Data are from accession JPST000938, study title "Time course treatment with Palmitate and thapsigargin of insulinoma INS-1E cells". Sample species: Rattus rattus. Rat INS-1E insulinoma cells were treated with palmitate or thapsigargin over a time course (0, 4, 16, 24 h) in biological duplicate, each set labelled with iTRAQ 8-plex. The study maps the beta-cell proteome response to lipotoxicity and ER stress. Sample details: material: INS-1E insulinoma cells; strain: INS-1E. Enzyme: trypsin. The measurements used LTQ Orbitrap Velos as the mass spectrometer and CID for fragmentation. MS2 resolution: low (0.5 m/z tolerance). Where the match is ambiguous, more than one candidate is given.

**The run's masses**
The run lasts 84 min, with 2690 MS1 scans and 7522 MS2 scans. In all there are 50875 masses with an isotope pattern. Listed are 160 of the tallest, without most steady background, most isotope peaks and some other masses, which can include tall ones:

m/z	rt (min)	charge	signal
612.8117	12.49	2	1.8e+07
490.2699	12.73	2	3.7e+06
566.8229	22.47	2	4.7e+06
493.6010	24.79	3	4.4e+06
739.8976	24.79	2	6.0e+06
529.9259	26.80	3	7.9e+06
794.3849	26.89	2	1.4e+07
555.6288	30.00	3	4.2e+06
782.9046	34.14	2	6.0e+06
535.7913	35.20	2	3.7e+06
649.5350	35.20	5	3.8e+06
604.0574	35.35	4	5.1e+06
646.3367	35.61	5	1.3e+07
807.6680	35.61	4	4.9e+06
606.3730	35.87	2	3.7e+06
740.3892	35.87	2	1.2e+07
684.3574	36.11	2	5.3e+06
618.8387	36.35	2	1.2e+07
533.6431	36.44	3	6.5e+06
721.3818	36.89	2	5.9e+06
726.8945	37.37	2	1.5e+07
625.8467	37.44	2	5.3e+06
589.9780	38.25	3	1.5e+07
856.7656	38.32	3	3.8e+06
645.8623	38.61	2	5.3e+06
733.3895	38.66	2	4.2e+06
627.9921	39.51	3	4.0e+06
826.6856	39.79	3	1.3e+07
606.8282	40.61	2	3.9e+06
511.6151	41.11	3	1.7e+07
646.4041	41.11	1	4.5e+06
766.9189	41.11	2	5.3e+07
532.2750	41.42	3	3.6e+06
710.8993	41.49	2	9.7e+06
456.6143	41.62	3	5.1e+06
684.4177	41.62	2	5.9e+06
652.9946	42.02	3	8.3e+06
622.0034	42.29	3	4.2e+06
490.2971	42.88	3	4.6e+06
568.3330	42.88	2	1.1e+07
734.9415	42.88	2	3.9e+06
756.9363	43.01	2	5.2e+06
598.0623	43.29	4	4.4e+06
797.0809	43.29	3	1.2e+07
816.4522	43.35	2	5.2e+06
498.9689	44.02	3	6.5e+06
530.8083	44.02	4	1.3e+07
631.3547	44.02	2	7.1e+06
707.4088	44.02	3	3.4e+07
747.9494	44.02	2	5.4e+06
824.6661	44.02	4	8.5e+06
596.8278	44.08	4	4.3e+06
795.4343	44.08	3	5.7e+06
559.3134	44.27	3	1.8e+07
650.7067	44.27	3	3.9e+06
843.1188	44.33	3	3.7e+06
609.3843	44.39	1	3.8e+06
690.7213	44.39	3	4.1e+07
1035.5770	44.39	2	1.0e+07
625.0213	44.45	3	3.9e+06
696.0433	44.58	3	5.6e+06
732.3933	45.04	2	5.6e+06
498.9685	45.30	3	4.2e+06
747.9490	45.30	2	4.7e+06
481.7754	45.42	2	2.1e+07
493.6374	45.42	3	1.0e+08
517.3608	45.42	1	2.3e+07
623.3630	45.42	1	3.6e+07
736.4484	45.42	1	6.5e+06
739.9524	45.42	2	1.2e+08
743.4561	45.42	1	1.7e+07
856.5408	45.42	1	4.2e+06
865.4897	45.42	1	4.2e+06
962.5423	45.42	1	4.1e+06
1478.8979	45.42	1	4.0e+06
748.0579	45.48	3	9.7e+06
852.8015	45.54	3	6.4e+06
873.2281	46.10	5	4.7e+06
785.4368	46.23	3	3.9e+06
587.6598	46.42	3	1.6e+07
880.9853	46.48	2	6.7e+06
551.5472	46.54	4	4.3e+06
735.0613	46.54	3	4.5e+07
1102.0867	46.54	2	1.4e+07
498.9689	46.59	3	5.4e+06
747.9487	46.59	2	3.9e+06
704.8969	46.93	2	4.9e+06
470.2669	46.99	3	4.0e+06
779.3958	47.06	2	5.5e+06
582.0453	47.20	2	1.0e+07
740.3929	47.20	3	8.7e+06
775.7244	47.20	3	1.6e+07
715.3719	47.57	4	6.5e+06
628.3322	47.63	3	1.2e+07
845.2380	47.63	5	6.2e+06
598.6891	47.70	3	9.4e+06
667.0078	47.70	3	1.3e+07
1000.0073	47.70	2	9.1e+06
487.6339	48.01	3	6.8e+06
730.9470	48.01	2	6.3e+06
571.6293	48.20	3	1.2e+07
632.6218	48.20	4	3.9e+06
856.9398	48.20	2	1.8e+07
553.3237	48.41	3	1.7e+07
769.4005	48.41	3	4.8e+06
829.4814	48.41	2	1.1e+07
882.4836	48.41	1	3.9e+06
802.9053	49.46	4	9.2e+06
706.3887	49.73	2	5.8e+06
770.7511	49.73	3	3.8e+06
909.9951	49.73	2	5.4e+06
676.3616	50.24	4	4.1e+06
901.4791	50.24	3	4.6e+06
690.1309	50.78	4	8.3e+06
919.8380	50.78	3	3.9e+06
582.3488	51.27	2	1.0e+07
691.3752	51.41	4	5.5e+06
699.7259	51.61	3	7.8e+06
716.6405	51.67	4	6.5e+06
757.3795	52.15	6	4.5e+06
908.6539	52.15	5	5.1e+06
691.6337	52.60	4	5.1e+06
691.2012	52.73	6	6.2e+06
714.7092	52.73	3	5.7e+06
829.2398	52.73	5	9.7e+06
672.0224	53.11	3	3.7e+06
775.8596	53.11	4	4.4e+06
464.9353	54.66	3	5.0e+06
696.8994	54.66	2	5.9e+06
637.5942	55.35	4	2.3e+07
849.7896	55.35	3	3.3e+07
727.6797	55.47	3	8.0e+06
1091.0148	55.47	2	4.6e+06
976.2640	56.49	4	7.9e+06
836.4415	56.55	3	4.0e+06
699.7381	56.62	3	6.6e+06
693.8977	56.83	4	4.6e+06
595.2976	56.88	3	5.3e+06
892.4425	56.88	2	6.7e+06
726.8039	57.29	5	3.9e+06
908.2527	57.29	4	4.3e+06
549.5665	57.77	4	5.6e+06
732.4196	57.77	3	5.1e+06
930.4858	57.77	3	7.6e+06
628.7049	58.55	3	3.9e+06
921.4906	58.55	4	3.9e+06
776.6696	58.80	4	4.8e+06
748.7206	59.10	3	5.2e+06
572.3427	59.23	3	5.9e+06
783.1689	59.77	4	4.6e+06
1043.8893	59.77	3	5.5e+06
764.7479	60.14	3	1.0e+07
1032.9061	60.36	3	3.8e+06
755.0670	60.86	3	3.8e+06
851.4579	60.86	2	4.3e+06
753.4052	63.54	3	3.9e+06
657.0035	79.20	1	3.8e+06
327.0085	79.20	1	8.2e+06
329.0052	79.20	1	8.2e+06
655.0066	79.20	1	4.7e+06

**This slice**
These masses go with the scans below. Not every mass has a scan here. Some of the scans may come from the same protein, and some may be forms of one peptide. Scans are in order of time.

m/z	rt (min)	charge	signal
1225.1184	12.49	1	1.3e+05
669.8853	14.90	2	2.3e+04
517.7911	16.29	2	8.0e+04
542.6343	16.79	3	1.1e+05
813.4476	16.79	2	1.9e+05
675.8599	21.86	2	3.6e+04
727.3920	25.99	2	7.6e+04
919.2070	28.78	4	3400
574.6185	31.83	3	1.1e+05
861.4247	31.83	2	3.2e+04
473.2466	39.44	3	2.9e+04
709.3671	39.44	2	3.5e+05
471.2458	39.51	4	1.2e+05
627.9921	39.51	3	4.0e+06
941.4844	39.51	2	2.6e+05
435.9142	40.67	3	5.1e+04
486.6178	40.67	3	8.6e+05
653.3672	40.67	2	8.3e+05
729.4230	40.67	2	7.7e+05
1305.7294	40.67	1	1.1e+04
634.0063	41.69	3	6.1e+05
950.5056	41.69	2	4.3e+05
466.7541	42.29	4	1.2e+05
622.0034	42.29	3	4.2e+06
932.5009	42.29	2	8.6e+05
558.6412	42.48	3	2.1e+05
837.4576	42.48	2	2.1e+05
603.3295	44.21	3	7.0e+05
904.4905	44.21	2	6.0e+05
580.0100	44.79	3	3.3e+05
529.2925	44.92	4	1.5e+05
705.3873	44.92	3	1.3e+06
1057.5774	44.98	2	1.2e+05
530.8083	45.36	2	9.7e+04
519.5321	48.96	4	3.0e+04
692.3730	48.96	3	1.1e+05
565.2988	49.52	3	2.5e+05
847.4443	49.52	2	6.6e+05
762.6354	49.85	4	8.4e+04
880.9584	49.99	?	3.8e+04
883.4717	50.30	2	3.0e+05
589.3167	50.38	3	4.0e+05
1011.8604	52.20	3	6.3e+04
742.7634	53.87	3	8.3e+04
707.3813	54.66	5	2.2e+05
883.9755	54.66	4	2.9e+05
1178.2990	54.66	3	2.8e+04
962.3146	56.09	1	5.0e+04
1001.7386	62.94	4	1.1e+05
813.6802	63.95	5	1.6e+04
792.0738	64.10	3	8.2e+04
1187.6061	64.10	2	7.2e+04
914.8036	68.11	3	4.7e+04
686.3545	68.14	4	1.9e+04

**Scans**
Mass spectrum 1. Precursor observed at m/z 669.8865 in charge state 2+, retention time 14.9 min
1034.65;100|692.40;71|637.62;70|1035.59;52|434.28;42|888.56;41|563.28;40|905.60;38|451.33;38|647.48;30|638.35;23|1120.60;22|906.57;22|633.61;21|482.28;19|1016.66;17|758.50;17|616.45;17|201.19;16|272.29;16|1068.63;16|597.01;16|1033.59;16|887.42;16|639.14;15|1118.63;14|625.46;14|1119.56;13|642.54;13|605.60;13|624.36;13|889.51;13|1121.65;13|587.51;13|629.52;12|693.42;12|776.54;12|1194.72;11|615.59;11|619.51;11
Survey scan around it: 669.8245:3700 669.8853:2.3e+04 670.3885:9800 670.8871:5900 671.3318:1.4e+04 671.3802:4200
First choice: [+304.2054]-EQTLLQFR, tentative
Protein: Caspase recruitment domain family, member 14 (Card14, M0R6R8, Rattus norvegicus), if the peptide is right
Matched peaks: b1 (434.28) | y7-NH3 (888.56) | y4 (563.28) | y7 (905.60) | y7 13C (906.57) | b4-H2O (758.50) | b4 (776.54)

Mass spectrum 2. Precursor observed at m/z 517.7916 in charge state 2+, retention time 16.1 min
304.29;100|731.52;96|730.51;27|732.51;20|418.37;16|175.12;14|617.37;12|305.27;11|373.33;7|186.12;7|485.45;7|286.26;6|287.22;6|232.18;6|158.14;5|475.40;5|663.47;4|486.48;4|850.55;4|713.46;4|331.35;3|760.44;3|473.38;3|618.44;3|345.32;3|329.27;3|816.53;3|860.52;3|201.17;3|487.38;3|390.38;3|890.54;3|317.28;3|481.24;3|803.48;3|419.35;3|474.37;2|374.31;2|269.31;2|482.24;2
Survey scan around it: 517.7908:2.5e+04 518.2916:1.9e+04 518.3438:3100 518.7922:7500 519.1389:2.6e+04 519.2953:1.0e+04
First choice: not identified

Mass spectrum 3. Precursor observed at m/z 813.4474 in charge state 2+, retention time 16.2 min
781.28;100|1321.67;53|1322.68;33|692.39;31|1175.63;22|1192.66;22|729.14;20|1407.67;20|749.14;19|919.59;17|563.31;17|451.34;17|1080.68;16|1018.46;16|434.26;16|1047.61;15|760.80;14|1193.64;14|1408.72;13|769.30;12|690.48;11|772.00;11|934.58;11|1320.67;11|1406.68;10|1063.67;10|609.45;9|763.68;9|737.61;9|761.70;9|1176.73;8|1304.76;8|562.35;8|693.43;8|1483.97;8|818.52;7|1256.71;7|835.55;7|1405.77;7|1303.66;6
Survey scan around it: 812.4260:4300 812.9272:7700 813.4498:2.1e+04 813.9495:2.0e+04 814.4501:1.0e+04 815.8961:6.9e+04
First choice: [+304.2054]-EEEVQQQK[+304.2054], confident
Protein: FAS-associated factor 2 (Faf2, Q5BK32, Rattus norvegicus)
Matched peaks: b3 (692.39) | b7 (1175.63) | y7 (1192.66) | b5 (919.59) | b2 (563.31) | y1 (451.34) | b1 (434.26) | b6 (1047.61) | y7 13C (1193.64) | y3-NH3 (690.48) | y5 (934.58) | y6 (1063.67) | b7 13C (1176.73) | y2-NH3 (562.35) | b3 13C (693.43) | y4-NH3 (818.52) | y4 (835.55)

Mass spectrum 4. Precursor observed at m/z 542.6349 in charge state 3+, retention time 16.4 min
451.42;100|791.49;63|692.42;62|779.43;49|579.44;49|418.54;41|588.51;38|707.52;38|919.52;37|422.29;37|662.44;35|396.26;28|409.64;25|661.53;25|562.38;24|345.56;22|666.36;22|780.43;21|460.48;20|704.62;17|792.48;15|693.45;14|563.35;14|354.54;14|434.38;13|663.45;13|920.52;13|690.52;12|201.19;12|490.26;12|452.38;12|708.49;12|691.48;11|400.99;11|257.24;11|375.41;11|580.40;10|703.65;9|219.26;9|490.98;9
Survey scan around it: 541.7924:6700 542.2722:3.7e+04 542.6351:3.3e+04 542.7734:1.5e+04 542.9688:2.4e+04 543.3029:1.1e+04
Same neutral mass as scan 3, at another charge and at about the same time. The peaks in common include that scan's b3, b5 and y1.
First choice: [+304.2054]-EEEVQQQK[+304.2054], confident
Protein: FAS-associated factor 2 (Faf2, Q5BK32, Rattus norvegicus)
Matched peaks: y1 (451.42) | b4 (791.49) | b3 (692.42) | y2 (579.44) | y4++ (418.54) | b7++ (588.51) | y3 (707.52) | b5 (919.52) | b4++ (396.26) | y2-NH3 (562.38) | b5++ (460.48) | b4 13C (792.48) | b3 13C (693.45) | y3++ (354.54) | b1 or y1-NH3 (434.38) | b5 13C (920.52) | y3-NH3 (690.52) | y1 13C (452.38) | y3 13C (708.49) | y2 13C (580.40)

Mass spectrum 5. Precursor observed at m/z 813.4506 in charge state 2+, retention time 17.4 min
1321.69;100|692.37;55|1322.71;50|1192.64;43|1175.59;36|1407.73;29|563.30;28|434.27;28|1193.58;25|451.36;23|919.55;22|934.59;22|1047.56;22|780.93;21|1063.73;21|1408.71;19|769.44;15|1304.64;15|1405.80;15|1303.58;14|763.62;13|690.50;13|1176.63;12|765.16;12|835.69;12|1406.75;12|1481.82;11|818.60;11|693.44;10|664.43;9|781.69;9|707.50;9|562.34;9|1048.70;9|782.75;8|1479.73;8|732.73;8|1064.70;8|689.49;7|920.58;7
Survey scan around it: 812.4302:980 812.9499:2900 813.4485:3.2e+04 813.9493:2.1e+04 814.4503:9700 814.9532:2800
The same neutral mass as scan 4, at another charge. Recurring here: that scan's b3, b5, y1 and y3.
First choice: [+304.2054]-EEEVQQQK[+304.2054], confident
Protein: FAS-associated factor 2 (Faf2, Q5BK32, Rattus norvegicus)
Matched peaks: b3 (692.37) | y7 (1192.64) | b7 (1175.59) | b2 (563.30) | b1 (434.27) | y7 13C (1193.58) | y1 (451.36) | b5 (919.55) | y5 (934.59) | b6 (1047.56) | y6 (1063.73) | y3-NH3 (690.50) | b7 13C (1176.63) | b3 13C (693.44) | a3 (664.43) | y3 (707.50) | y2-NH3 (562.34) | b6 13C (1048.70) | y6 13C (1064.70) | y3-H2O (689.49) | b5 13C (920.58)

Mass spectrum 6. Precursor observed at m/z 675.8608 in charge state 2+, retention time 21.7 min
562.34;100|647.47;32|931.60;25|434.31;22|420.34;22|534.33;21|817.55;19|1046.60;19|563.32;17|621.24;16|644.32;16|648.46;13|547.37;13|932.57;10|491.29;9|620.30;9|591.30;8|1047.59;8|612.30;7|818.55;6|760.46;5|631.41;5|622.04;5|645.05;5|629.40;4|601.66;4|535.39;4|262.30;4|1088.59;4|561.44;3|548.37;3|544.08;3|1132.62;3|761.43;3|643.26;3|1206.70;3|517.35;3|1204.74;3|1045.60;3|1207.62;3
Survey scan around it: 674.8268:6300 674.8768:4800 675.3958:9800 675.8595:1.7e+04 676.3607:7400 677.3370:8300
First choice: [+304.2054]-DNPETTLTR, confident
Protein: Ladinin 1 (Lad1, G3V779, Rattus norvegicus)
Matched peaks: y8 (931.60) | b1 (420.34) | b2 (534.33) | y7 (817.55) | y8 13C (932.57) | y5 (591.30) | y7 13C (818.55) | b4 (760.46) | b3 (631.41) | b2 13C (535.39) | b4 13C (761.43) | b2-NH3 (517.35)

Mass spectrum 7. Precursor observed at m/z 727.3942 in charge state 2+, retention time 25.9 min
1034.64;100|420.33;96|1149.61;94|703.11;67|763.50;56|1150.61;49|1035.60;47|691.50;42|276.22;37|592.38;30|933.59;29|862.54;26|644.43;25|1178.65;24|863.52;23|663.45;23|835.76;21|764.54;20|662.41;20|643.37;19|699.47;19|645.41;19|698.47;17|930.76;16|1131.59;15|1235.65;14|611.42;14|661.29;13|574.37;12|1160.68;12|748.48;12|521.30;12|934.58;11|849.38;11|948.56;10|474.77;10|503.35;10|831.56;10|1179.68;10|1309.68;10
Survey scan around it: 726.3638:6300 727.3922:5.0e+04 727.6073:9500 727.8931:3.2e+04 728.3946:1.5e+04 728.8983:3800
First choice: [+304.2054]-DTAVGTVTETR, confident
Protein: KN motif and ankyrin repeat domains 1 (Kank1, A0A8I6GML0, Rattus norvegicus)
Matched peaks: y10 (1034.64) | b1 (420.33) | y7 (763.50) | y10 13C (1035.60) | b4 (691.50) | y2 (276.22) | b3 (592.38) | y9 (933.59) | y8 (862.54) | b9 (1178.65) | a4 (663.45) | y7 13C (764.54) | b3-H2O (574.37) | b9-H2O (1160.68) | b5 (748.48) | b2 (521.30) | y9 13C (934.58) | b7 (948.56) | b2-H2O (503.35) | b6-H2O (831.56) | b9 13C (1179.68)

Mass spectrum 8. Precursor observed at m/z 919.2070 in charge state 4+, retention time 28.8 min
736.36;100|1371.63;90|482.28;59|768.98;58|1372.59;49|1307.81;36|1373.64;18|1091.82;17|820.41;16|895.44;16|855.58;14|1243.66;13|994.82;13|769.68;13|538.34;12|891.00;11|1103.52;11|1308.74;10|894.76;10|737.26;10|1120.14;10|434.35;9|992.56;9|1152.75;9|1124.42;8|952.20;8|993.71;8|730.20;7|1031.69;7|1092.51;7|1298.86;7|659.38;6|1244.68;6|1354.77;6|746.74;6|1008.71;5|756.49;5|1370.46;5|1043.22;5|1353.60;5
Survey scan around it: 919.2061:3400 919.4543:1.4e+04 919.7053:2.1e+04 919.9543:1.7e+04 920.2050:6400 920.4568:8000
First choice: no reliable match

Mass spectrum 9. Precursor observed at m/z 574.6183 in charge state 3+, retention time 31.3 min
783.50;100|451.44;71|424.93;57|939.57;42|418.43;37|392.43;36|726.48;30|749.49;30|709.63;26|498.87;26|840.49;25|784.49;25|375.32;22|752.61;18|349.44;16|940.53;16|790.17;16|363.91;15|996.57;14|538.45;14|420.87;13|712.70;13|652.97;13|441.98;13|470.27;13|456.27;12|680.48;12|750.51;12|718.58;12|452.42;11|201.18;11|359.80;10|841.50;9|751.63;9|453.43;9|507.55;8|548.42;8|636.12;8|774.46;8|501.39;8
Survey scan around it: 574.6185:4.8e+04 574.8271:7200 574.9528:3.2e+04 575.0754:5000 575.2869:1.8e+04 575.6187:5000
First choice: [+304.2054]-IM[+15.9949]DC[+57.0215]VGC[+57.0215]DK[+304.2054], confident
Protein: Endoplasmic reticulum oxidoreductase 1 beta (Ero1b, A0A8I6A3H1, Rattus norvegicus)
Matched peaks: y4 (783.50) | y1 (451.44) | b5 (939.57) | b1 (418.43) | y4++ (392.43) | y3 (726.48) | b6++ (498.87) | b4 (840.49) | y4 13C (784.49) | b5 13C (940.53) | y3++ (363.91) | b6 (996.57) | b4++ (420.87) | y8++ (652.97) | y5++ (441.98) | b5++ (470.27) | b3 (680.48) | y1 13C (452.42) | b4 13C (841.50) | y2-H2O or b2-NH3 (548.42)

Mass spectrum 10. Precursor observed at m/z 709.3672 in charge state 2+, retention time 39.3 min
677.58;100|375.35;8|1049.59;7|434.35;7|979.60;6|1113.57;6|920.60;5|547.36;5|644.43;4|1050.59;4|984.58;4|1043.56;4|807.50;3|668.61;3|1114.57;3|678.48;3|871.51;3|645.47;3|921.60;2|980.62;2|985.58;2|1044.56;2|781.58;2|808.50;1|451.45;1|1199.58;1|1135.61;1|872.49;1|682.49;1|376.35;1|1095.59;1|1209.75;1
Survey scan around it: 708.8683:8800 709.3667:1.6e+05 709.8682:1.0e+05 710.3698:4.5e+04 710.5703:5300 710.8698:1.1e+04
First choice: [+304.2054]-ELYAM[+15.9949]DISR, fairly confident
Protein: Cordon-bleu WH2 repeat protein-like 1 (Cobll1, A0ABK0LX00, Rattus norvegicus)
Matched peaks: y3 (375.35) | b1 (434.35) | b2 (547.36) | y8 (984.58) | b6 (1043.56) | y7 (871.51) | y8 13C (985.58) | b6 13C (1044.56) | b4 (781.58) | y7 13C (872.49) | a3 (682.49) | y3 13C (376.35)

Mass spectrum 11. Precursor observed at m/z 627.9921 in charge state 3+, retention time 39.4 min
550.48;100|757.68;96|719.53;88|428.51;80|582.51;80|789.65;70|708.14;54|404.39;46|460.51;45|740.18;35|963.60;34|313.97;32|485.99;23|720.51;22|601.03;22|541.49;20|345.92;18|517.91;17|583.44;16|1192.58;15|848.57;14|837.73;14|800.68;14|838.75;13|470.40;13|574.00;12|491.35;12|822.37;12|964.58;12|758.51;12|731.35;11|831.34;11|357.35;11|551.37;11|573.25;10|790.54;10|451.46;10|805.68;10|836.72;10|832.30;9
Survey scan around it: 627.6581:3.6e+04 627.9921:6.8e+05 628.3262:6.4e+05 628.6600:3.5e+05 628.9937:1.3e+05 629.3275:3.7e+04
First choice: [+304.2054]-VSLDEDNDRLM[+15.9949]VR, confident
Protein: Seizure 6-like protein 2 (Sez6l2, A6I9J3, Rattus norvegicus)
Matched peaks: b4 (719.53) | y9++ (582.51) | b1 (404.39) | y7++ (460.51) | y12++ (740.18) | b6 (963.60) | b4 13C (720.51) | y5++ or y8+++ (345.92) | y8++ (517.91) | b8 (1192.58) | b5 (848.57) | b2 (491.35) | b6 13C (964.58) | y7-H2O++ (451.46)

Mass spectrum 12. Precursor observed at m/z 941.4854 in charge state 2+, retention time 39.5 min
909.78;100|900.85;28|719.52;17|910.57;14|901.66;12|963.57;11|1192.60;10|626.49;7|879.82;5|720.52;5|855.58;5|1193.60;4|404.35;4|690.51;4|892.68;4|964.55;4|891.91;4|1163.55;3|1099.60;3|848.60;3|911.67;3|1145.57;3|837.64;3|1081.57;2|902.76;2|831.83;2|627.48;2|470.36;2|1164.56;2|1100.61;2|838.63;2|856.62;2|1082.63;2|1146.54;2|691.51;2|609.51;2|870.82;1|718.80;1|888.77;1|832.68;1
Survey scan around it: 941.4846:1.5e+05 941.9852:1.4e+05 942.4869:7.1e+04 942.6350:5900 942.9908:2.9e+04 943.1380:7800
The same neutral mass as scan 11, in a different charge state and at about the same time. Shared peaks include scan 11's b1, b4, b5, b6 and b8.
First choice: [+304.2054]-VSLDEDNDRLM[+15.9949]VR, fairly confident
Protein: Seizure 6-like protein 2 (Sez6l2, A6I9J3, Rattus norvegicus)
Matched peaks: b4 (719.52) | b6 (963.57) | b8 (1192.60) | b4 13C (720.52) | b8 13C (1193.60) | b1 (404.35) | y5 (690.51) | b6 13C (964.55) | y9 (1163.55) | b5 (848.60) | y9-H2O (1145.57) | y9 13C (1164.56)

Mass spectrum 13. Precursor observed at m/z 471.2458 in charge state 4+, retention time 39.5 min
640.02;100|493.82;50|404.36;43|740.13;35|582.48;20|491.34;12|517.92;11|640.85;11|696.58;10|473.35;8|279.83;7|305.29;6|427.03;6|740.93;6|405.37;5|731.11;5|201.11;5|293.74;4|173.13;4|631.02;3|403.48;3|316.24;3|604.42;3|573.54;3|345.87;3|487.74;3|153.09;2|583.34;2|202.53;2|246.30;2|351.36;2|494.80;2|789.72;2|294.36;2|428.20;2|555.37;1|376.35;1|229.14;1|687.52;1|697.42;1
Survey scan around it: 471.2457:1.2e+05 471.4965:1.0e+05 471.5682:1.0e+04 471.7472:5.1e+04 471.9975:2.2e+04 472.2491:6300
Same neutral mass as scan 11, in a different charge state and at about the same time. Recurring here: that scan's b1, b2, y8++, y9++ and y12++.
First choice: [+304.2054]-VSLDEDNDRLM[+15.9949]VR, confident
Protein: Seizure 6-like protein 2 (Sez6l2, A6I9J3, Rattus norvegicus)
Matched peaks: y10++ (640.02) | y12+++ (493.82) | b1 (404.36) | y12++ (740.13) | y9++ (582.48) | b2 (491.34) | y8++ (517.92) | y11++ (696.58) | y10+++ (427.03) | b1 13C (405.37) | y6++ (403.48) | b3 (604.42)

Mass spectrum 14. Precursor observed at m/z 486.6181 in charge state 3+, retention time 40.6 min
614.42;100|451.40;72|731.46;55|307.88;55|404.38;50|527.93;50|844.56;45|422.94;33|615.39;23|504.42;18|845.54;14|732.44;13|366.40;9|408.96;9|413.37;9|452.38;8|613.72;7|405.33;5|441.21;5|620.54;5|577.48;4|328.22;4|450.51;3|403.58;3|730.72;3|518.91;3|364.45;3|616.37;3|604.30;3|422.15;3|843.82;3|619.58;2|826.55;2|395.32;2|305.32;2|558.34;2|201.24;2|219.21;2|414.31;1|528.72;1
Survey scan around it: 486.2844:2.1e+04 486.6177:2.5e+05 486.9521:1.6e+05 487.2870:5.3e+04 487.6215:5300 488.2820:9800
First choice: [+304.2054]-VPDDIYK[+304.2054], confident
Protein: 26S proteasome non-ATPase regulatory subunit 2 (Psmd2, Q4FZT9, Rattus norvegicus)
Matched peaks: y2 (614.42) | y1 (451.40) | b4 (731.46) | y2++ (307.88) | b1 (404.38) | y6++ (527.93) | b5 (844.56) | b5++ (422.94) | y2 13C (615.39) | b6++ (504.42) | b5 13C (845.54) | b4 13C (732.44) | b4++ (366.40) | y1 13C (452.38) | b1 13C (405.33) | y6-H2O++ (518.91) | y3++ (364.45) | b5-H2O (826.55)

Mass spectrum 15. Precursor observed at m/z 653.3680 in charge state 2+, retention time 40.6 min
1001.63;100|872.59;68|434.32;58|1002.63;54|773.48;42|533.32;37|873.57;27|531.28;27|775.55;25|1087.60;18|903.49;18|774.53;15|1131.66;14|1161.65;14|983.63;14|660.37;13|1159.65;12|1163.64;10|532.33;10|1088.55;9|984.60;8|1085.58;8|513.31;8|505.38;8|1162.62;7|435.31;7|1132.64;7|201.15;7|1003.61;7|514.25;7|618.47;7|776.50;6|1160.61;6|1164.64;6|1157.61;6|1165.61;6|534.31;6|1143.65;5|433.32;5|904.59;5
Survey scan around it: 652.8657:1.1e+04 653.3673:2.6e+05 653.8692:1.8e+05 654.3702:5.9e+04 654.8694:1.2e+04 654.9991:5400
First choice: [+304.2054]-EVLEQVER, confident
Protein: Tyrosine-protein kinase Yes (Yes1, F1LM93, Rattus norvegicus) (or a close relative)
Matched peaks: y7 (872.59) | b1 (434.32) | y6 (773.48) | b2 (533.32) | y7 13C (873.57) | y4 (531.28) | b4 (775.55) | b5 (903.49) | y6 13C (774.53) | b7 (1131.66) | y5 (660.37) | y4 13C (532.33) | y4-H2O (513.31) | a2 (505.38) | b1 13C (435.31) | b7 13C (1132.64) | a3 (618.47) | b4 13C (776.50) | b2 13C (534.31) | b5 13C (904.59)

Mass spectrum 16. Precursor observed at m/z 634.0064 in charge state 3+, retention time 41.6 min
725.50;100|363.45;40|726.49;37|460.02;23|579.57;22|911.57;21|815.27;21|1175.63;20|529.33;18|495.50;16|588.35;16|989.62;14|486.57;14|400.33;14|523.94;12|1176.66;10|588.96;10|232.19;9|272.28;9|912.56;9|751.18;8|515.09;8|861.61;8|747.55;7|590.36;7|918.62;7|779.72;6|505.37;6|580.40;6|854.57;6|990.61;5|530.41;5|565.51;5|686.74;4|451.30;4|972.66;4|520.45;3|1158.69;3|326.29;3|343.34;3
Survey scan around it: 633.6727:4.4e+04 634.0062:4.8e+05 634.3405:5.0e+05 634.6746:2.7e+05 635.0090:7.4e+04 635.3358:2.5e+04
First choice: [+304.2054]-SLELNGAGEPVEGAPR, confident
Protein: Striatin 4 (Strn4, A0A8I6AK86, Rattus norvegicus)
Matched peaks: y7 (725.50) | y7++ (363.45) | y7 13C (726.49) | b6++ (460.02) | b9-H2O++ (579.57) | y9 (911.57) | b14++ (815.27) | b9 (1175.63) | y5 (529.33) | b7++ (495.50) | b9++ (588.35) | b7 (989.62) | y4 (400.33) | b8++ (523.94) | b9 13C (1176.66) | y2 (272.28) | y9 13C (912.56) | b12++ (751.18) | b8-H2O++ (515.09) | b5 (861.61) | b4 (747.55) | b6 (918.62) | b13++ (779.72) | b2 (505.37) | y8 (854.57) | b7 13C (990.61) | y5 13C (530.41) | b11++ (686.74) | b7-NH3 (972.66) | y11++ (520.45) | b9-NH3 (1158.69) | y3-NH3 (326.29) | y3 (343.34)

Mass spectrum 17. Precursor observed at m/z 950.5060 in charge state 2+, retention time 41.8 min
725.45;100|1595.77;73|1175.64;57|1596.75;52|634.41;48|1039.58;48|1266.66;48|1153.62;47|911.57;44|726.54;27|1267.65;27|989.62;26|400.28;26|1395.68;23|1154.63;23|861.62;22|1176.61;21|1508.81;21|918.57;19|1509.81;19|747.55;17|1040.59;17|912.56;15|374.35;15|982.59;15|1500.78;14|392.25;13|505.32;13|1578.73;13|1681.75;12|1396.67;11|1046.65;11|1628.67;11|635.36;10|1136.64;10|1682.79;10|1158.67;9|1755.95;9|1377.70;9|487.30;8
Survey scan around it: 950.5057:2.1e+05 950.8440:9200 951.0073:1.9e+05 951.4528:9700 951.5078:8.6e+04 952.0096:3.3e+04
The same neutral mass as scan 16, in a different charge state and at about the same time. The peaks in common include that scan's b4, b5, b6, b7, b9, y4, y7 and y9.
First choice: [+304.2054]-SLELNGAGEPVEGAPR, confident
Protein: Striatin 4 (Strn4, A0A8I6AK86, Rattus norvegicus)
Matched peaks: y7 (725.45) | b9 (1175.64) | b3 (634.41) | y11 (1039.58) | y13 (1266.66) | y12 (1153.62) | y9 (911.57) | y7 13C (726.54) | y13 13C (1267.65) | b7 (989.62) | y4 (400.28) | y14 (1395.68) | y12 13C (1154.63) | b5 (861.62) | b9 13C (1176.61) | y15 (1508.81) | b6 (918.57) | y15 13C (1509.81) | b4 (747.55) | y11 13C (1040.59) | y9 13C (912.56) | y10 (982.59) | b12 (1500.78) | b1 (392.25) | b2 (505.32) | y14 13C (1396.67) | b8 (1046.65) | b3 13C (635.36) | y12-NH3 (1136.64) | b9-NH3 (1158.67) | y14-H2O (1377.70) | b2-H2O (487.30)

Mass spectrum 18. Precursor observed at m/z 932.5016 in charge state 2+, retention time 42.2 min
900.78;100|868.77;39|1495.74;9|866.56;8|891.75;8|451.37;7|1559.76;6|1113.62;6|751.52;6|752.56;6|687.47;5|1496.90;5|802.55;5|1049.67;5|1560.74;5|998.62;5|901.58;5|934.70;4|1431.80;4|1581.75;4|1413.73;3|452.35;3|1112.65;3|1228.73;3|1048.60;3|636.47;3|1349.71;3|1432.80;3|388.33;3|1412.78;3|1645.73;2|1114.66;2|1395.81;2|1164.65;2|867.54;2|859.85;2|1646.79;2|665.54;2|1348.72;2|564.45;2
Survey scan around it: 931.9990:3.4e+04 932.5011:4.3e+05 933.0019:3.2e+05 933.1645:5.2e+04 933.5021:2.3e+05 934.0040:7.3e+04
First choice: [+304.2054]-M[+15.9949]ALDDM[+15.9949]VSTLK[+304.2054], confident
Protein: T-complex protein 1 subunit gamma (Cct3, Q6P502, Rattus norvegicus)
Matched peaks: b5 (866.56) | y1 (451.37) | y7 (1113.62) | b4 (751.52) | y4 (752.56) | y6 (998.62) | b10 (1413.73) | b1 (452.35) | b7 (1112.65) | y8 (1228.73) | b3 (636.47) | y10 (1412.78) | y7 13C (1114.66) | b5 13C (867.54) | y3 (665.54) | y2 (564.45)

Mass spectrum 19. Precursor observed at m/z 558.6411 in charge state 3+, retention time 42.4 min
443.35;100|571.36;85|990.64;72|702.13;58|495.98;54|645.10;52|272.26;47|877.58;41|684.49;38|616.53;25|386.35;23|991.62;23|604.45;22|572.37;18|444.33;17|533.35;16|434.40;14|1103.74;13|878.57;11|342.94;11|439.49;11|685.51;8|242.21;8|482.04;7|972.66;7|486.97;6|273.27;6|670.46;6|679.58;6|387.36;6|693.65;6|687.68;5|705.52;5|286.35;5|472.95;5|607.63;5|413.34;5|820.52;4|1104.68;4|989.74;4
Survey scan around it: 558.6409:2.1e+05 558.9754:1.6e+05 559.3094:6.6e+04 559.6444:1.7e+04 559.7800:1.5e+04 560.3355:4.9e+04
First choice: [+304.2054]-EVATDGLLQGNPR, confident
Protein: peptidylprolyl isomerase (Fkbp15, A0A8I6A7U0, Rattus norvegicus)
Matched peaks: y4 (443.35) | y5 (571.36) | b7 (990.64) | b11++ (702.13) | b7++ (495.98) | b10++ (645.10) | y2 (272.26) | b6 (877.58) | y6 (684.49) | b9++ (616.53) | y3 (386.35) | b7 13C (991.62) | b3 (604.45) | y5 13C (572.37) | y4 13C (444.33) | b2 (533.35) | b1 (434.40) | b8 (1103.74) | b6 13C (878.57) | y6++ (342.94) | b6++ (439.49) | y6 13C (685.51) | b7-H2O (972.66) | b7-H2O++ (486.97) | y3 13C (387.36) | b4 (705.52) | y5++ (286.35) | b9-H2O++ (607.63) | b5 (820.52) | b8 13C (1104.68)

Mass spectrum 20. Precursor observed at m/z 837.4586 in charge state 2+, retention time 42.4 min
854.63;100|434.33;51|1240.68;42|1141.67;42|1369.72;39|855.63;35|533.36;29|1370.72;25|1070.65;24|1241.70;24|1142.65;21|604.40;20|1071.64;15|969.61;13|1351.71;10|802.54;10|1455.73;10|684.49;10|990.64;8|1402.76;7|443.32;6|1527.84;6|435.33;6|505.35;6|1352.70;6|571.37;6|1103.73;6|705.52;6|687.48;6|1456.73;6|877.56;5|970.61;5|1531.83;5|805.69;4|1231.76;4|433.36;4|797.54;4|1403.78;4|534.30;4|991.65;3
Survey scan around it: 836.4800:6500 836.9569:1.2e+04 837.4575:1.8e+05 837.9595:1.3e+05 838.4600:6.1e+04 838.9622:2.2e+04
The same neutral mass as scan 19, in a different charge state and at about the same time. Shared peaks include that scan's b3, b4, b6, b7, b8, y4, y5 and y6.
First choice: [+304.2054]-EVATDGLLQGNPR, confident
Protein: peptidylprolyl isomerase (Fkbp15, A0A8I6A7U0, Rattus norvegicus)
Matched peaks: y8 (854.63) | b1 (434.33) | y12 (1240.68) | y11 (1141.67) | y8 13C (855.63) | b2 (533.36) | y10 (1070.65) | y12 13C (1241.70) | y11 13C (1142.65) | b3 (604.40) | y10 13C (1071.64) | y9 (969.61) | b5-H2O (802.54) | y6 (684.49) | b7 (990.64) | b11 (1402.76) | y4 (443.32) | b1 13C (435.33) | a2 (505.35) | y5 (571.37) | b8 (1103.73) | b4 (705.52) | b4-H2O (687.48) | b6 (877.56) | y9 13C (970.61) | b9 (1231.76) | y7 (797.54) | b11 13C (1403.78) | b2 13C (534.30) | b7 13C (991.65)

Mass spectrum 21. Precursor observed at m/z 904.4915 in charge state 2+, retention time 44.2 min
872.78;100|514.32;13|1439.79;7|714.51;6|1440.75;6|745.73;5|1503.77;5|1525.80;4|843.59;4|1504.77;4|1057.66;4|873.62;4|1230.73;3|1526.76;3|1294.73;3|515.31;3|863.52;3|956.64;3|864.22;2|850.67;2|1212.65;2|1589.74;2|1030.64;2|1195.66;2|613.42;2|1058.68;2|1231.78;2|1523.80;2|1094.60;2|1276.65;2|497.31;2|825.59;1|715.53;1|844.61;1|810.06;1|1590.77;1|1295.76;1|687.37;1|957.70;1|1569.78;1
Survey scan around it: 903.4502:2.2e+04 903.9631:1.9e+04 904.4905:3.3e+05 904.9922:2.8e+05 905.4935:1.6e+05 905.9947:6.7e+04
First choice: [+42.0106]-M[+15.9949]EK[+304.2054]TLETVPLER, confident
Protein: Heterogeneous nuclear ribonucleoproteins A2/B1 (Hnrnpa2b1, A7VJC2, Rattus norvegicus)
Matched peaks: y4 (514.32) | y6 (714.51) | y10++ (745.73) | y7 (843.59) | y9 (1057.66) | b8 (1294.73) | y4 13C (515.31) | y8 (956.64) | b7 (1195.66) | y5 (613.42) | y9 13C (1058.68) | b6 (1094.60) | y6 13C (715.53) | y7 13C (844.61) | b8 13C (1295.76) | y8 13C (957.70)

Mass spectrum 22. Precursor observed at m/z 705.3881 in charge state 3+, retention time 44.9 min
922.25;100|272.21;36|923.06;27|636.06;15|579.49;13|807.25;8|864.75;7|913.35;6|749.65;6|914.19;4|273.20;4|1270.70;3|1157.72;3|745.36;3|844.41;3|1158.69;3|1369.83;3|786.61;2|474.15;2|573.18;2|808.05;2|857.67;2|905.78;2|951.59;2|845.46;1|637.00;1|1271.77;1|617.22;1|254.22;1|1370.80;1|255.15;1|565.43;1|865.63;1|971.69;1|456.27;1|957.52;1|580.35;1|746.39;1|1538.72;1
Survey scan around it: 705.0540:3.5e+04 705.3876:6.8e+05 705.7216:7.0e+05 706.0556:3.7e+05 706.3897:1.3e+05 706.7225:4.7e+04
First choice: [+304.2054]-VRILANGEIVQDDDPR, confident
Protein: Similar to RIKEN cDNA 2010107G23 (Predicted), isoform CRA_a (Fam241b, F7EPJ6, Rattus norvegicus)
Matched peaks: b14++ (922.25) | y2 (272.21) | b9++ (636.06) | b8++ (579.49) | b12++ (807.25) | b13++ (864.75) | b11++ (749.65) | b9 (1270.70) | b8 (1157.72) | y6 (745.36) | y7 (844.41) | b8 13C (1158.69) | b10 (1369.83) | b4 (786.61) | b5 (857.67) | y7 13C (845.46) | b9 13C (1271.77) | b10 13C (1370.80) | b6 (971.69) | y8 (957.52) | y6 13C (746.39)

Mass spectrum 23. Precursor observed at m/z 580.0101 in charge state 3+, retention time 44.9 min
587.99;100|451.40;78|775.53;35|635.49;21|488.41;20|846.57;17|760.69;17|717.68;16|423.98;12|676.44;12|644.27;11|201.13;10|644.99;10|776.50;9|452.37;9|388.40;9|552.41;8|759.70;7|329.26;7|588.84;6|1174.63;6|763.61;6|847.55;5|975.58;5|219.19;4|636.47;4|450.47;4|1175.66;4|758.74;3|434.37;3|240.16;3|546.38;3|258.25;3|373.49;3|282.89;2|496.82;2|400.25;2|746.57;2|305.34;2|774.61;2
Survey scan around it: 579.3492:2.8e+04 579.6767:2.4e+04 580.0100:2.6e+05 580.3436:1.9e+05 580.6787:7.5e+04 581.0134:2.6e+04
First choice: [+304.2054]-EELVAEQAIK[+304.2054], leaning; [+304.2054]-EELVAEQALK[+304.2054], doubtful
The sequence fits with Ile and with Leu.
Protein: eIF5-mimic protein 2 (Bzw1, Q6P7P5, Rattus norvegicus) (or a close relative)
Matched peaks, taking the likeliest candidate: b8++ (587.99) | y1 (451.40) | b4 (775.53) | y3 (635.49) | b6++ (488.41) | b5 (846.57) | b5++ (423.98) | b3 (676.44) | b9++ or y9-H2O++ (644.27) | b4 13C (776.50) | y1 13C (452.37) | b4++ (388.40) | b7++ (552.41) | b8 (1174.63) | y4 (763.61) | b5 13C (847.55) | b6 (975.58) | y3 13C (636.47) | y2++ (282.89) | y4-NH3 (746.57)

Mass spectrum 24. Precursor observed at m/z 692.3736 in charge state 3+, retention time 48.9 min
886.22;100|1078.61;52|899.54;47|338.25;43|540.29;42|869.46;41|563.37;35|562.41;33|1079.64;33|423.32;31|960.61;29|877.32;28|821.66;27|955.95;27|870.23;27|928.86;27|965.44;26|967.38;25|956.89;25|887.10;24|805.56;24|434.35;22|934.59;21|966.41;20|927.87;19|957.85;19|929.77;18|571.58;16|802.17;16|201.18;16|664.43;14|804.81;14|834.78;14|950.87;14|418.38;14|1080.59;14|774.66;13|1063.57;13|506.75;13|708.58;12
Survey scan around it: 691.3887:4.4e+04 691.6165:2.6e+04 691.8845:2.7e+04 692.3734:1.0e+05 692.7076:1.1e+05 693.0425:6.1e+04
First choice: [+304.2054]-EEELEELK[+304.2054]EYR, confident
Protein: NEFA-interacting nuclear protein NIP30 (Psme3ip1, Q6AY90, Rattus norvegicus)
Matched peaks: y4 (899.54) | y2 (338.25) | b9++ (869.46) | b2 (563.37) | y6-H2O++ (562.41) | y10++ (821.66) | b1 (434.35) | b5 (934.59) | y6++ (571.58) | a3 (664.43) | b6 (1063.57) | y5++ (506.75)

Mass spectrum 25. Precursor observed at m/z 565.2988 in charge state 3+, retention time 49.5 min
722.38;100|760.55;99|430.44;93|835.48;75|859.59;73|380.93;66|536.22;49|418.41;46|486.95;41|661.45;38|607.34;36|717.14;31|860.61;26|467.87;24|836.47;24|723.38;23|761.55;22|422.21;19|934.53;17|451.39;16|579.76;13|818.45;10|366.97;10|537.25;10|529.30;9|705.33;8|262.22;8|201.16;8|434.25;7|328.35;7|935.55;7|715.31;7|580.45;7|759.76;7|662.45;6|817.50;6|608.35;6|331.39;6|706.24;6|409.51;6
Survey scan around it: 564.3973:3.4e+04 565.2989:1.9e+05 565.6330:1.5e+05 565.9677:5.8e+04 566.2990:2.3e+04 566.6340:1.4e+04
First choice: [+304.2054]-IENVVLDANC[+57.0215]SR, confident
Protein: Polyadenylate-binding protein-interacting protein 1 (Paip1, A0A0G2JVP5, Rattus norvegicus)
Matched peaks: y6 (722.38) | b4 or b11++ (760.55) | y7 (835.48) | b5 (859.59) | b4++ (380.93) | y4 (536.22) | b1 or y7++ (418.41) | b6++ (486.95) | b3 (661.45) | y5 (607.34) | b10++ (717.14) | b5 13C (860.61) | y8++ (467.87) | y7 13C (836.47) | y6 13C (723.38) | y3 (422.21) | y8 (934.53) | b8++ (579.76) | y7-NH3 (818.45) | y4 13C (537.25) | y6-NH3 (705.33) | y2 (262.22) | y8 13C (935.55) | b3 13C (662.45) | y7-H2O (817.50) | y5 13C (608.35) | b3++ (331.39)

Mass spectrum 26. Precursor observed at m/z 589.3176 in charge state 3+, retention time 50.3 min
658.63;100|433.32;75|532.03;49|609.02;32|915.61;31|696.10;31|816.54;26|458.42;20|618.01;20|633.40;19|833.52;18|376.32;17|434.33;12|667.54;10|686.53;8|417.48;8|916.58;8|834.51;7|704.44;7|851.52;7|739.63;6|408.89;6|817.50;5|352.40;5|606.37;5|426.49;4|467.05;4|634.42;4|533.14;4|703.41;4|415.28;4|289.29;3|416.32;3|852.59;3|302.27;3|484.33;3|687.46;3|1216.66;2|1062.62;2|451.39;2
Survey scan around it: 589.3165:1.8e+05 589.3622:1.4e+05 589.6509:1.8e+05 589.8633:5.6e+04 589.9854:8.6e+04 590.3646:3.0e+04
First choice: [+304.2054]-EGDPLVFATVGSNR, confident
Protein: Polycomb protein EED (Eed, A0A8J8YPE2, Rattus norvegicus)
Matched peaks: b10-H2O++ (658.63) | y4 (433.32) | b7++ (532.03) | b9-H2O++ (609.02) | b6 (915.61) | b11++ (696.10) | b5 (816.54) | b6++ (458.42) | b9++ (618.01) | y6 (633.40) | y8-H2O (833.52) | y3 (376.32) | y8-H2O++ (417.48) | b6 13C (916.58) | y7 (704.44) | y8 (851.52) | b12++ (739.63) | b5 13C (817.50) | b3 (606.37) | y8++ (426.49) | y6 13C (634.42) | b4 (703.41) | y4-H2O (415.28) | y2 (289.29) | y8 13C (852.59) | b9-H2O (1216.66) | b7 (1062.62)

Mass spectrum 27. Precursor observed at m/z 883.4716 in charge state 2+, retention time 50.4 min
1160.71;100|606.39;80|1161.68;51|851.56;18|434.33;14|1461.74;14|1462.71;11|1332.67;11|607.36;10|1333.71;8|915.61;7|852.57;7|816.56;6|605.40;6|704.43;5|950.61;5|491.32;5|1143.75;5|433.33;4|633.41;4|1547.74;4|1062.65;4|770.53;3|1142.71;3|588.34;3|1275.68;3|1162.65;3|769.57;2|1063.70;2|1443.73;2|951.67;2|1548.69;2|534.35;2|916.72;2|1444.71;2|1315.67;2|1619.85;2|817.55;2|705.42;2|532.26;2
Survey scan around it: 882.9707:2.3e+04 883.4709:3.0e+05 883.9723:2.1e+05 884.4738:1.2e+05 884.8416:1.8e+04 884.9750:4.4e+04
Same neutral mass as scan 26, at another charge and at about the same time. The peaks in common include scan 26's b3, b5, b6, b7, y4, y6, y7 and y8.
First choice: [+304.2054]-EGDPLVFATVGSNR, confident
Protein: Polycomb protein EED (Eed, A0A8J8YPE2, Rattus norvegicus)
Matched peaks: y11 (1160.71) | b3 (606.39) | y11 13C (1161.68) | y8 (851.56) | b1 (434.33) | y13 (1332.67) | b3 13C (607.36) | b6 (915.61) | y8 13C (852.57) | b5 (816.56) | y7 (704.43) | y9 (950.61) | b2 (491.32) | y11-NH3 (1143.75) | y4 (433.33) | y6 (633.41) | b7 (1062.65) | y11-H2O (1142.71) | b3-H2O (588.34) | y12 (1275.68) | y9 13C (951.67) | b6 13C (916.72) | b5 13C (817.55) | y7 13C (705.42) | y5 (532.26)

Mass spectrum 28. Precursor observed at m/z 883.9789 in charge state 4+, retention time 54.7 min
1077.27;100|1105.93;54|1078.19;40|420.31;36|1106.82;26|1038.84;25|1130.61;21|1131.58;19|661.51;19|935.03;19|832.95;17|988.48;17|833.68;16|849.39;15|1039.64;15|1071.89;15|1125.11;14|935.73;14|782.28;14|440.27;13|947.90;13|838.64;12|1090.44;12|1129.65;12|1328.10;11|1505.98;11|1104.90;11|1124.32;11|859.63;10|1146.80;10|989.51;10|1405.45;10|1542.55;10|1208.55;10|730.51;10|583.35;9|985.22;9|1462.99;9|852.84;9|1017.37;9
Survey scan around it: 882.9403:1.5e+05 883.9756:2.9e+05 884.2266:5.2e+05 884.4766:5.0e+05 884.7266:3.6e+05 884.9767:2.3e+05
First choice: [+304.2054]-DYFEEYGK[+304.2054]IDTIEIITDRQSGK[+304.2054], confident
Protein: Heterogeneous nuclear ribonucleoproteins A2/B1 (Hnrnpa2b1, A7VJC2, Rattus norvegicus)
Matched peaks: b1 (420.31) | y21+++ (1038.84) | y9++ (661.51) | b10++ (935.03) | y12++ (832.95) | b5 (988.48) | y17+++ (849.39) | y11++ (782.28) | y5++ (440.27) | b17++ (1328.10) | b4 (859.63) | b5 13C (989.51) | b7 or y8 (1208.55) | b3 (730.51) | b2 (583.35)

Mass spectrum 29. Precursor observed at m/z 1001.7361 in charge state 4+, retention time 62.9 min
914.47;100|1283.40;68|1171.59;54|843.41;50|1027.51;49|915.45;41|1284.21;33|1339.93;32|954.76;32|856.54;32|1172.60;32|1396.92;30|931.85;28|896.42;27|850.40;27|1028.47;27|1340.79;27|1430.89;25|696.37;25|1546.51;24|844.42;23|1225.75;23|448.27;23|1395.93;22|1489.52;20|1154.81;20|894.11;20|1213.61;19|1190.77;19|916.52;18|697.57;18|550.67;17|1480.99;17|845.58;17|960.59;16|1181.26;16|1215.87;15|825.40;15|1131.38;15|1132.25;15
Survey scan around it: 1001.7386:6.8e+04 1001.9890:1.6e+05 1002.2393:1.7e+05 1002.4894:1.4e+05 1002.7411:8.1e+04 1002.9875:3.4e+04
First choice: [+304.2054]-EIYENM[+15.9949]APGENK[+304.2054]C[+57.0215]FAADIISVLAMTM[+31.9898]SGER, doubtful; [+304.2054]-EIYENM[+15.9949]APGENK[+304.2054]C[+57.0215]FAADIISVLAM[+31.9898]TMSGER, doubtful
The peaks do not settle the modification site.
Protein: 26S proteasome non-ATPase regulatory subunit 2 (Psmd2, Q4FZT9, Rattus norvegicus), if the peptide is right
Matched peaks, taking the likeliest candidate: y8 (914.47) | b17++ (1283.40) | b7 (1171.59) | y7 (843.41) | y9 (1027.51) | y8 13C (915.45) | b18++ (1339.93) | b7 13C (1172.60) | y8-H2O (896.42) | y9 13C (1028.47) | b20-H2O++ (1430.89) | y7 13C (844.42) | b16++ (1225.75) | y4 (448.27) | b21++ (1489.52) | b14++ (1154.81) | y21+++ (894.11) | y11 (1213.61) | b15-H2O++ (1181.26) | y7-H2O (825.40)

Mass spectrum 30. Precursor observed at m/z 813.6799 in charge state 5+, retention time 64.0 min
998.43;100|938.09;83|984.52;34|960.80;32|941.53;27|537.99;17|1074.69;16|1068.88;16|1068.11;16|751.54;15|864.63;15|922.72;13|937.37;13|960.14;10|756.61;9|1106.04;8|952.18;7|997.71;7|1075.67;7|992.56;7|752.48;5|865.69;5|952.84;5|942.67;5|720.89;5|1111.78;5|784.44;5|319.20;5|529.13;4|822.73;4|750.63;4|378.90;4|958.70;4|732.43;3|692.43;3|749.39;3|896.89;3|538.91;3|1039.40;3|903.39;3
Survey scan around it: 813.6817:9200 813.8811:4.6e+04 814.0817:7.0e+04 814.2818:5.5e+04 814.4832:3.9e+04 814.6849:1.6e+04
First choice: unidentified

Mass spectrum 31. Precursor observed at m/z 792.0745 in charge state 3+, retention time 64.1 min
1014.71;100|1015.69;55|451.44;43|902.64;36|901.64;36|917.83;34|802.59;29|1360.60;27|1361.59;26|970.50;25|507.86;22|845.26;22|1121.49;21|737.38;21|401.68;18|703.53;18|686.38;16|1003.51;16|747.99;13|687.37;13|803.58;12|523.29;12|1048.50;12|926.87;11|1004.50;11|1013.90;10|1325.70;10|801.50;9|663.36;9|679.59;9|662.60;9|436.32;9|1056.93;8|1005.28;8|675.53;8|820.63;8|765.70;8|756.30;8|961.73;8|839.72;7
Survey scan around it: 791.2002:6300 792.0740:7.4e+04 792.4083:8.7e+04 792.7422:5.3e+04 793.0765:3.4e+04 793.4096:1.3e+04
First choice: [+304.2054]-GNVQVVIPFLTESYSSSQD, confident
Protein: Ubiquitin-like modifier-activating enzyme 1 (Uba1, Q5U300, Rattus norvegicus)
Matched peaks: b7 (1014.71) | b7 13C (1015.69) | b6++ (451.44) | y8 (902.64) | b6 (901.64) | b14-H2O++ (917.83) | b5 (802.59) | y12 (1360.60) | y12 13C (1361.59) | b15++ (970.50) | b13++ (845.26) | b18++ (1121.49) | b11++ (737.38) | b4 (703.53) | y6 (686.38) | y9 (1003.51) | b5 13C (803.58) | y5 (523.29) | b14++ (926.87) | y9 13C (1004.50) | b16++ (1013.90) | b12++ (801.50) | y4 (436.32) | a4 (675.53) | y7-NH3 (756.30)

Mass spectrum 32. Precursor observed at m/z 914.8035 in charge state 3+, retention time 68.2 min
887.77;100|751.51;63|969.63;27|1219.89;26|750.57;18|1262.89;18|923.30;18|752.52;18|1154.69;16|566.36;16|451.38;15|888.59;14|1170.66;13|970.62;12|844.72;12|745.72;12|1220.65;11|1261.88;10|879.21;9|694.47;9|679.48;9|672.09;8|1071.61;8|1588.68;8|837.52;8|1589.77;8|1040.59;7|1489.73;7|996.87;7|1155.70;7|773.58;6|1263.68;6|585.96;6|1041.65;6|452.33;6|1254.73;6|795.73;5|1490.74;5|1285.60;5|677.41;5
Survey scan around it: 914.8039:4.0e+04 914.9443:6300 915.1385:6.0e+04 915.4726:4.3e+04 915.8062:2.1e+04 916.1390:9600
First choice: [+304.2054]-M[+15.9949]NLASSFVN[+0.9840]GFVNAAFGQDK[+304.2054], confident
Protein: 26S proteasome non-ATPase regulatory subunit 2 (Psmd2, Q4FZT9, Rattus norvegicus)
Matched peaks: b14++ (887.77) | y4 (751.51) | y6 (969.63) | b4 (750.57) | b15++ (923.30) | y4 13C (752.52) | y8 (1154.69) | b2 or y2 (566.36) | y1 (451.38) | b8 (1170.66) | y6 13C (970.62) | b11++ (745.72) | y3 (694.47) | b3 (679.48) | b10++ (672.09) | b7 (1071.61) | b5 (837.52) | y7 (1040.59) | b11 (1489.73) | y8 13C (1155.70) | b8++ (585.96) | y7 13C (1041.65) | b1 (452.33) | b11 13C (1490.74) | b9 (1285.60) | y3-NH3 (677.41)

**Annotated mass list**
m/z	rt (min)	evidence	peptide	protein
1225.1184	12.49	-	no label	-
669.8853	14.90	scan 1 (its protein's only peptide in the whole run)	[+304.2054]-EQTLLQFR (only a guess)	Card14, if the peptide is right (rests on one peptide)
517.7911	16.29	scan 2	no label	-
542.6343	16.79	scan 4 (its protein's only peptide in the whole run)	[+304.2054]-EEEVQQQK[+304.2054]	Faf2 (rests on one peptide)
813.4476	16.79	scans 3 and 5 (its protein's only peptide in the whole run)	[+304.2054]-EEEVQQQK[+304.2054]	Faf2 (rests on one peptide)
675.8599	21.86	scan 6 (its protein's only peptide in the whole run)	[+304.2054]-DNPETTLTR	Lad1 (rests on one peptide)
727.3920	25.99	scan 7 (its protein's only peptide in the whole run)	[+304.2054]-DTAVGTVTETR	Kank1 (rests on one peptide)
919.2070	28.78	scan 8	no label	-
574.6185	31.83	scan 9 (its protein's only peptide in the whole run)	[+304.2054]-IM[+15.9949]DC[+57.0215]VGC[+57.0215]DK[+304.2054]	Ero1b (rests on one peptide)
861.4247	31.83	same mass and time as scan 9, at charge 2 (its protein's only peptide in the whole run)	[+304.2054]-IM[+15.9949]DC[+57.0215]VGC[+57.0215]DK[+304.2054]	Ero1b (rests on one peptide)
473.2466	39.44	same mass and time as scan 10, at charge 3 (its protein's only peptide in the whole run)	[+304.2054]-ELYAM[+15.9949]DISR	Cobll1 (rests on one peptide)
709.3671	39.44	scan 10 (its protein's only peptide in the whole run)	[+304.2054]-ELYAM[+15.9949]DISR	Cobll1 (rests on one peptide)
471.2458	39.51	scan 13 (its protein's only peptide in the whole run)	[+304.2054]-VSLDEDNDRLM[+15.9949]VR	Sez6l2 (rests on one peptide)
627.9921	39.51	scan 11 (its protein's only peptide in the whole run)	[+304.2054]-VSLDEDNDRLM[+15.9949]VR	Sez6l2 (rests on one peptide)
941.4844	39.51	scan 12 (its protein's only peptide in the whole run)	[+304.2054]-VSLDEDNDRLM[+15.9949]VR	Sez6l2 (rests on one peptide)
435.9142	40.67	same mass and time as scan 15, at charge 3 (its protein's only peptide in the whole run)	[+304.2054]-EVLEQVER	Yes1 (or a close relative) (rests on one peptide)
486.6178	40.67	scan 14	[+304.2054]-VPDDIYK[+304.2054]	Psmd2
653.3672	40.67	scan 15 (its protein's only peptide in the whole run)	[+304.2054]-EVLEQVER	Yes1 (or a close relative) (rests on one peptide)
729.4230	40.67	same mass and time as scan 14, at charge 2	[+304.2054]-VPDDIYK[+304.2054]	Psmd2
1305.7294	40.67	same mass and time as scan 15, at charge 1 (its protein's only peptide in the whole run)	[+304.2054]-EVLEQVER	Yes1 (or a close relative) (rests on one peptide)
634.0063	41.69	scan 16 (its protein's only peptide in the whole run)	[+304.2054]-SLELNGAGEPVEGAPR	Strn4 (rests on one peptide)
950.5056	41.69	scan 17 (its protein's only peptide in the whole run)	[+304.2054]-SLELNGAGEPVEGAPR	Strn4 (rests on one peptide)
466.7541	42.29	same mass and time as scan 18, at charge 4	[+304.2054]-M[+15.9949]ALDDM[+15.9949]VSTLK[+304.2054]	Cct3
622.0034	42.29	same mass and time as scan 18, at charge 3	[+304.2054]-M[+15.9949]ALDDM[+15.9949]VSTLK[+304.2054]	Cct3
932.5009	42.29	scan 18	[+304.2054]-M[+15.9949]ALDDM[+15.9949]VSTLK[+304.2054]	Cct3
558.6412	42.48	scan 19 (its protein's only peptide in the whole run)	[+304.2054]-EVATDGLLQGNPR	Fkbp15 (rests on one peptide)
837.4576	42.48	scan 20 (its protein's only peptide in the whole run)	[+304.2054]-EVATDGLLQGNPR	Fkbp15 (rests on one peptide)
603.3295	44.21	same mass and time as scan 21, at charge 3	[+42.0106]-M[+15.9949]EK[+304.2054]TLETVPLER	Hnrnpa2b1
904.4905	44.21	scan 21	[+42.0106]-M[+15.9949]EK[+304.2054]TLETVPLER	Hnrnpa2b1
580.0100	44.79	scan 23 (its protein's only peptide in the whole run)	[+304.2054]-EELVAEQAIK[+304.2054] (I or L uncertain)	Bzw1 (or a close relative) (rests on one peptide)
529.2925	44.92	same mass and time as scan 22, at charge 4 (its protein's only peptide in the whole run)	[+304.2054]-VRILANGEIVQDDDPR	Fam241b (rests on one peptide)
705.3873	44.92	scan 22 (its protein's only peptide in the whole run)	[+304.2054]-VRILANGEIVQDDDPR	Fam241b (rests on one peptide)
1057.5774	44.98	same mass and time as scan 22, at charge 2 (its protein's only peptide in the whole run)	[+304.2054]-VRILANGEIVQDDDPR	Fam241b (rests on one peptide)
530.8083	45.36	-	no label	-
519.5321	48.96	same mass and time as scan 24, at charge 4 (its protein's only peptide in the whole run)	[+304.2054]-EEELEELK[+304.2054]EYR	Psme3ip1 (rests on one peptide)
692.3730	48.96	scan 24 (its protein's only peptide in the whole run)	[+304.2054]-EEELEELK[+304.2054]EYR	Psme3ip1 (rests on one peptide)
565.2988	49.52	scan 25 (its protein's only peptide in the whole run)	[+304.2054]-IENVVLDANC[+57.0215]SR	Paip1 (rests on one peptide)
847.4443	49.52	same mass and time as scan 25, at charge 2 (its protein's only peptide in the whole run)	[+304.2054]-IENVVLDANC[+57.0215]SR	Paip1 (rests on one peptide)
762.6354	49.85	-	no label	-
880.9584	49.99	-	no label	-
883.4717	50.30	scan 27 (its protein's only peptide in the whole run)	[+304.2054]-EGDPLVFATVGSNR	Eed (rests on one peptide)
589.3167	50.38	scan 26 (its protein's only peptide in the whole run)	[+304.2054]-EGDPLVFATVGSNR	Eed (rests on one peptide)
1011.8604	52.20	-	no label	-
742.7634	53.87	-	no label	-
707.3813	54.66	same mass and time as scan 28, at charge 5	[+304.2054]-DYFEEYGK[+304.2054]IDTIEIITDRQSGK[+304.2054]	Hnrnpa2b1
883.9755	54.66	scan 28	[+304.2054]-DYFEEYGK[+304.2054]IDTIEIITDRQSGK[+304.2054]	Hnrnpa2b1
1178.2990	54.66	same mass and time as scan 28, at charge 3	[+304.2054]-DYFEEYGK[+304.2054]IDTIEIITDRQSGK[+304.2054]	Hnrnpa2b1
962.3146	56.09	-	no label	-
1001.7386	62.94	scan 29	[+304.2054]-EIYENM[+15.9949]APGENK[+304.2054]C[+57.0215]FAADIISVLAMTM[+31.9898]SGER (only a guess)	Psmd2, if the peptide is right
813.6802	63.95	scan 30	no label	-
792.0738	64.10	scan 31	[+304.2054]-GNVQVVIPFLTESYSSSQD	Uba1
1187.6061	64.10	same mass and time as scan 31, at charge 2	[+304.2054]-GNVQVVIPFLTESYSSSQD	Uba1
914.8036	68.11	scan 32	[+304.2054]-M[+15.9949]NLASSFVN[+0.9840]GFVNAAFGQDK[+304.2054]	Psmd2
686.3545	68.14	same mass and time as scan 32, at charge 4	[+304.2054]-M[+15.9949]NLASSFVN[+0.9840]GFVNAAFGQDK[+304.2054]	Psmd2

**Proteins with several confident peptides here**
- Scans 14 and 32: 2 peptides of 26S proteasome non-ATPase regulatory subunit 2 (Psmd2, Q4FZT9, Rattus norvegicus). These scans cover residues 344-350 and 370-389 of its 908 residues. Scan 29 may belong here too.
- Scans 21 and 28: 2 peptides of Heterogeneous nuclear ribonucleoproteins A2/B1 (Hnrnpa2b1, A7VJC2, Rattus norvegicus). These scans cover residues 1-12 and 130-151 of its 353 residues.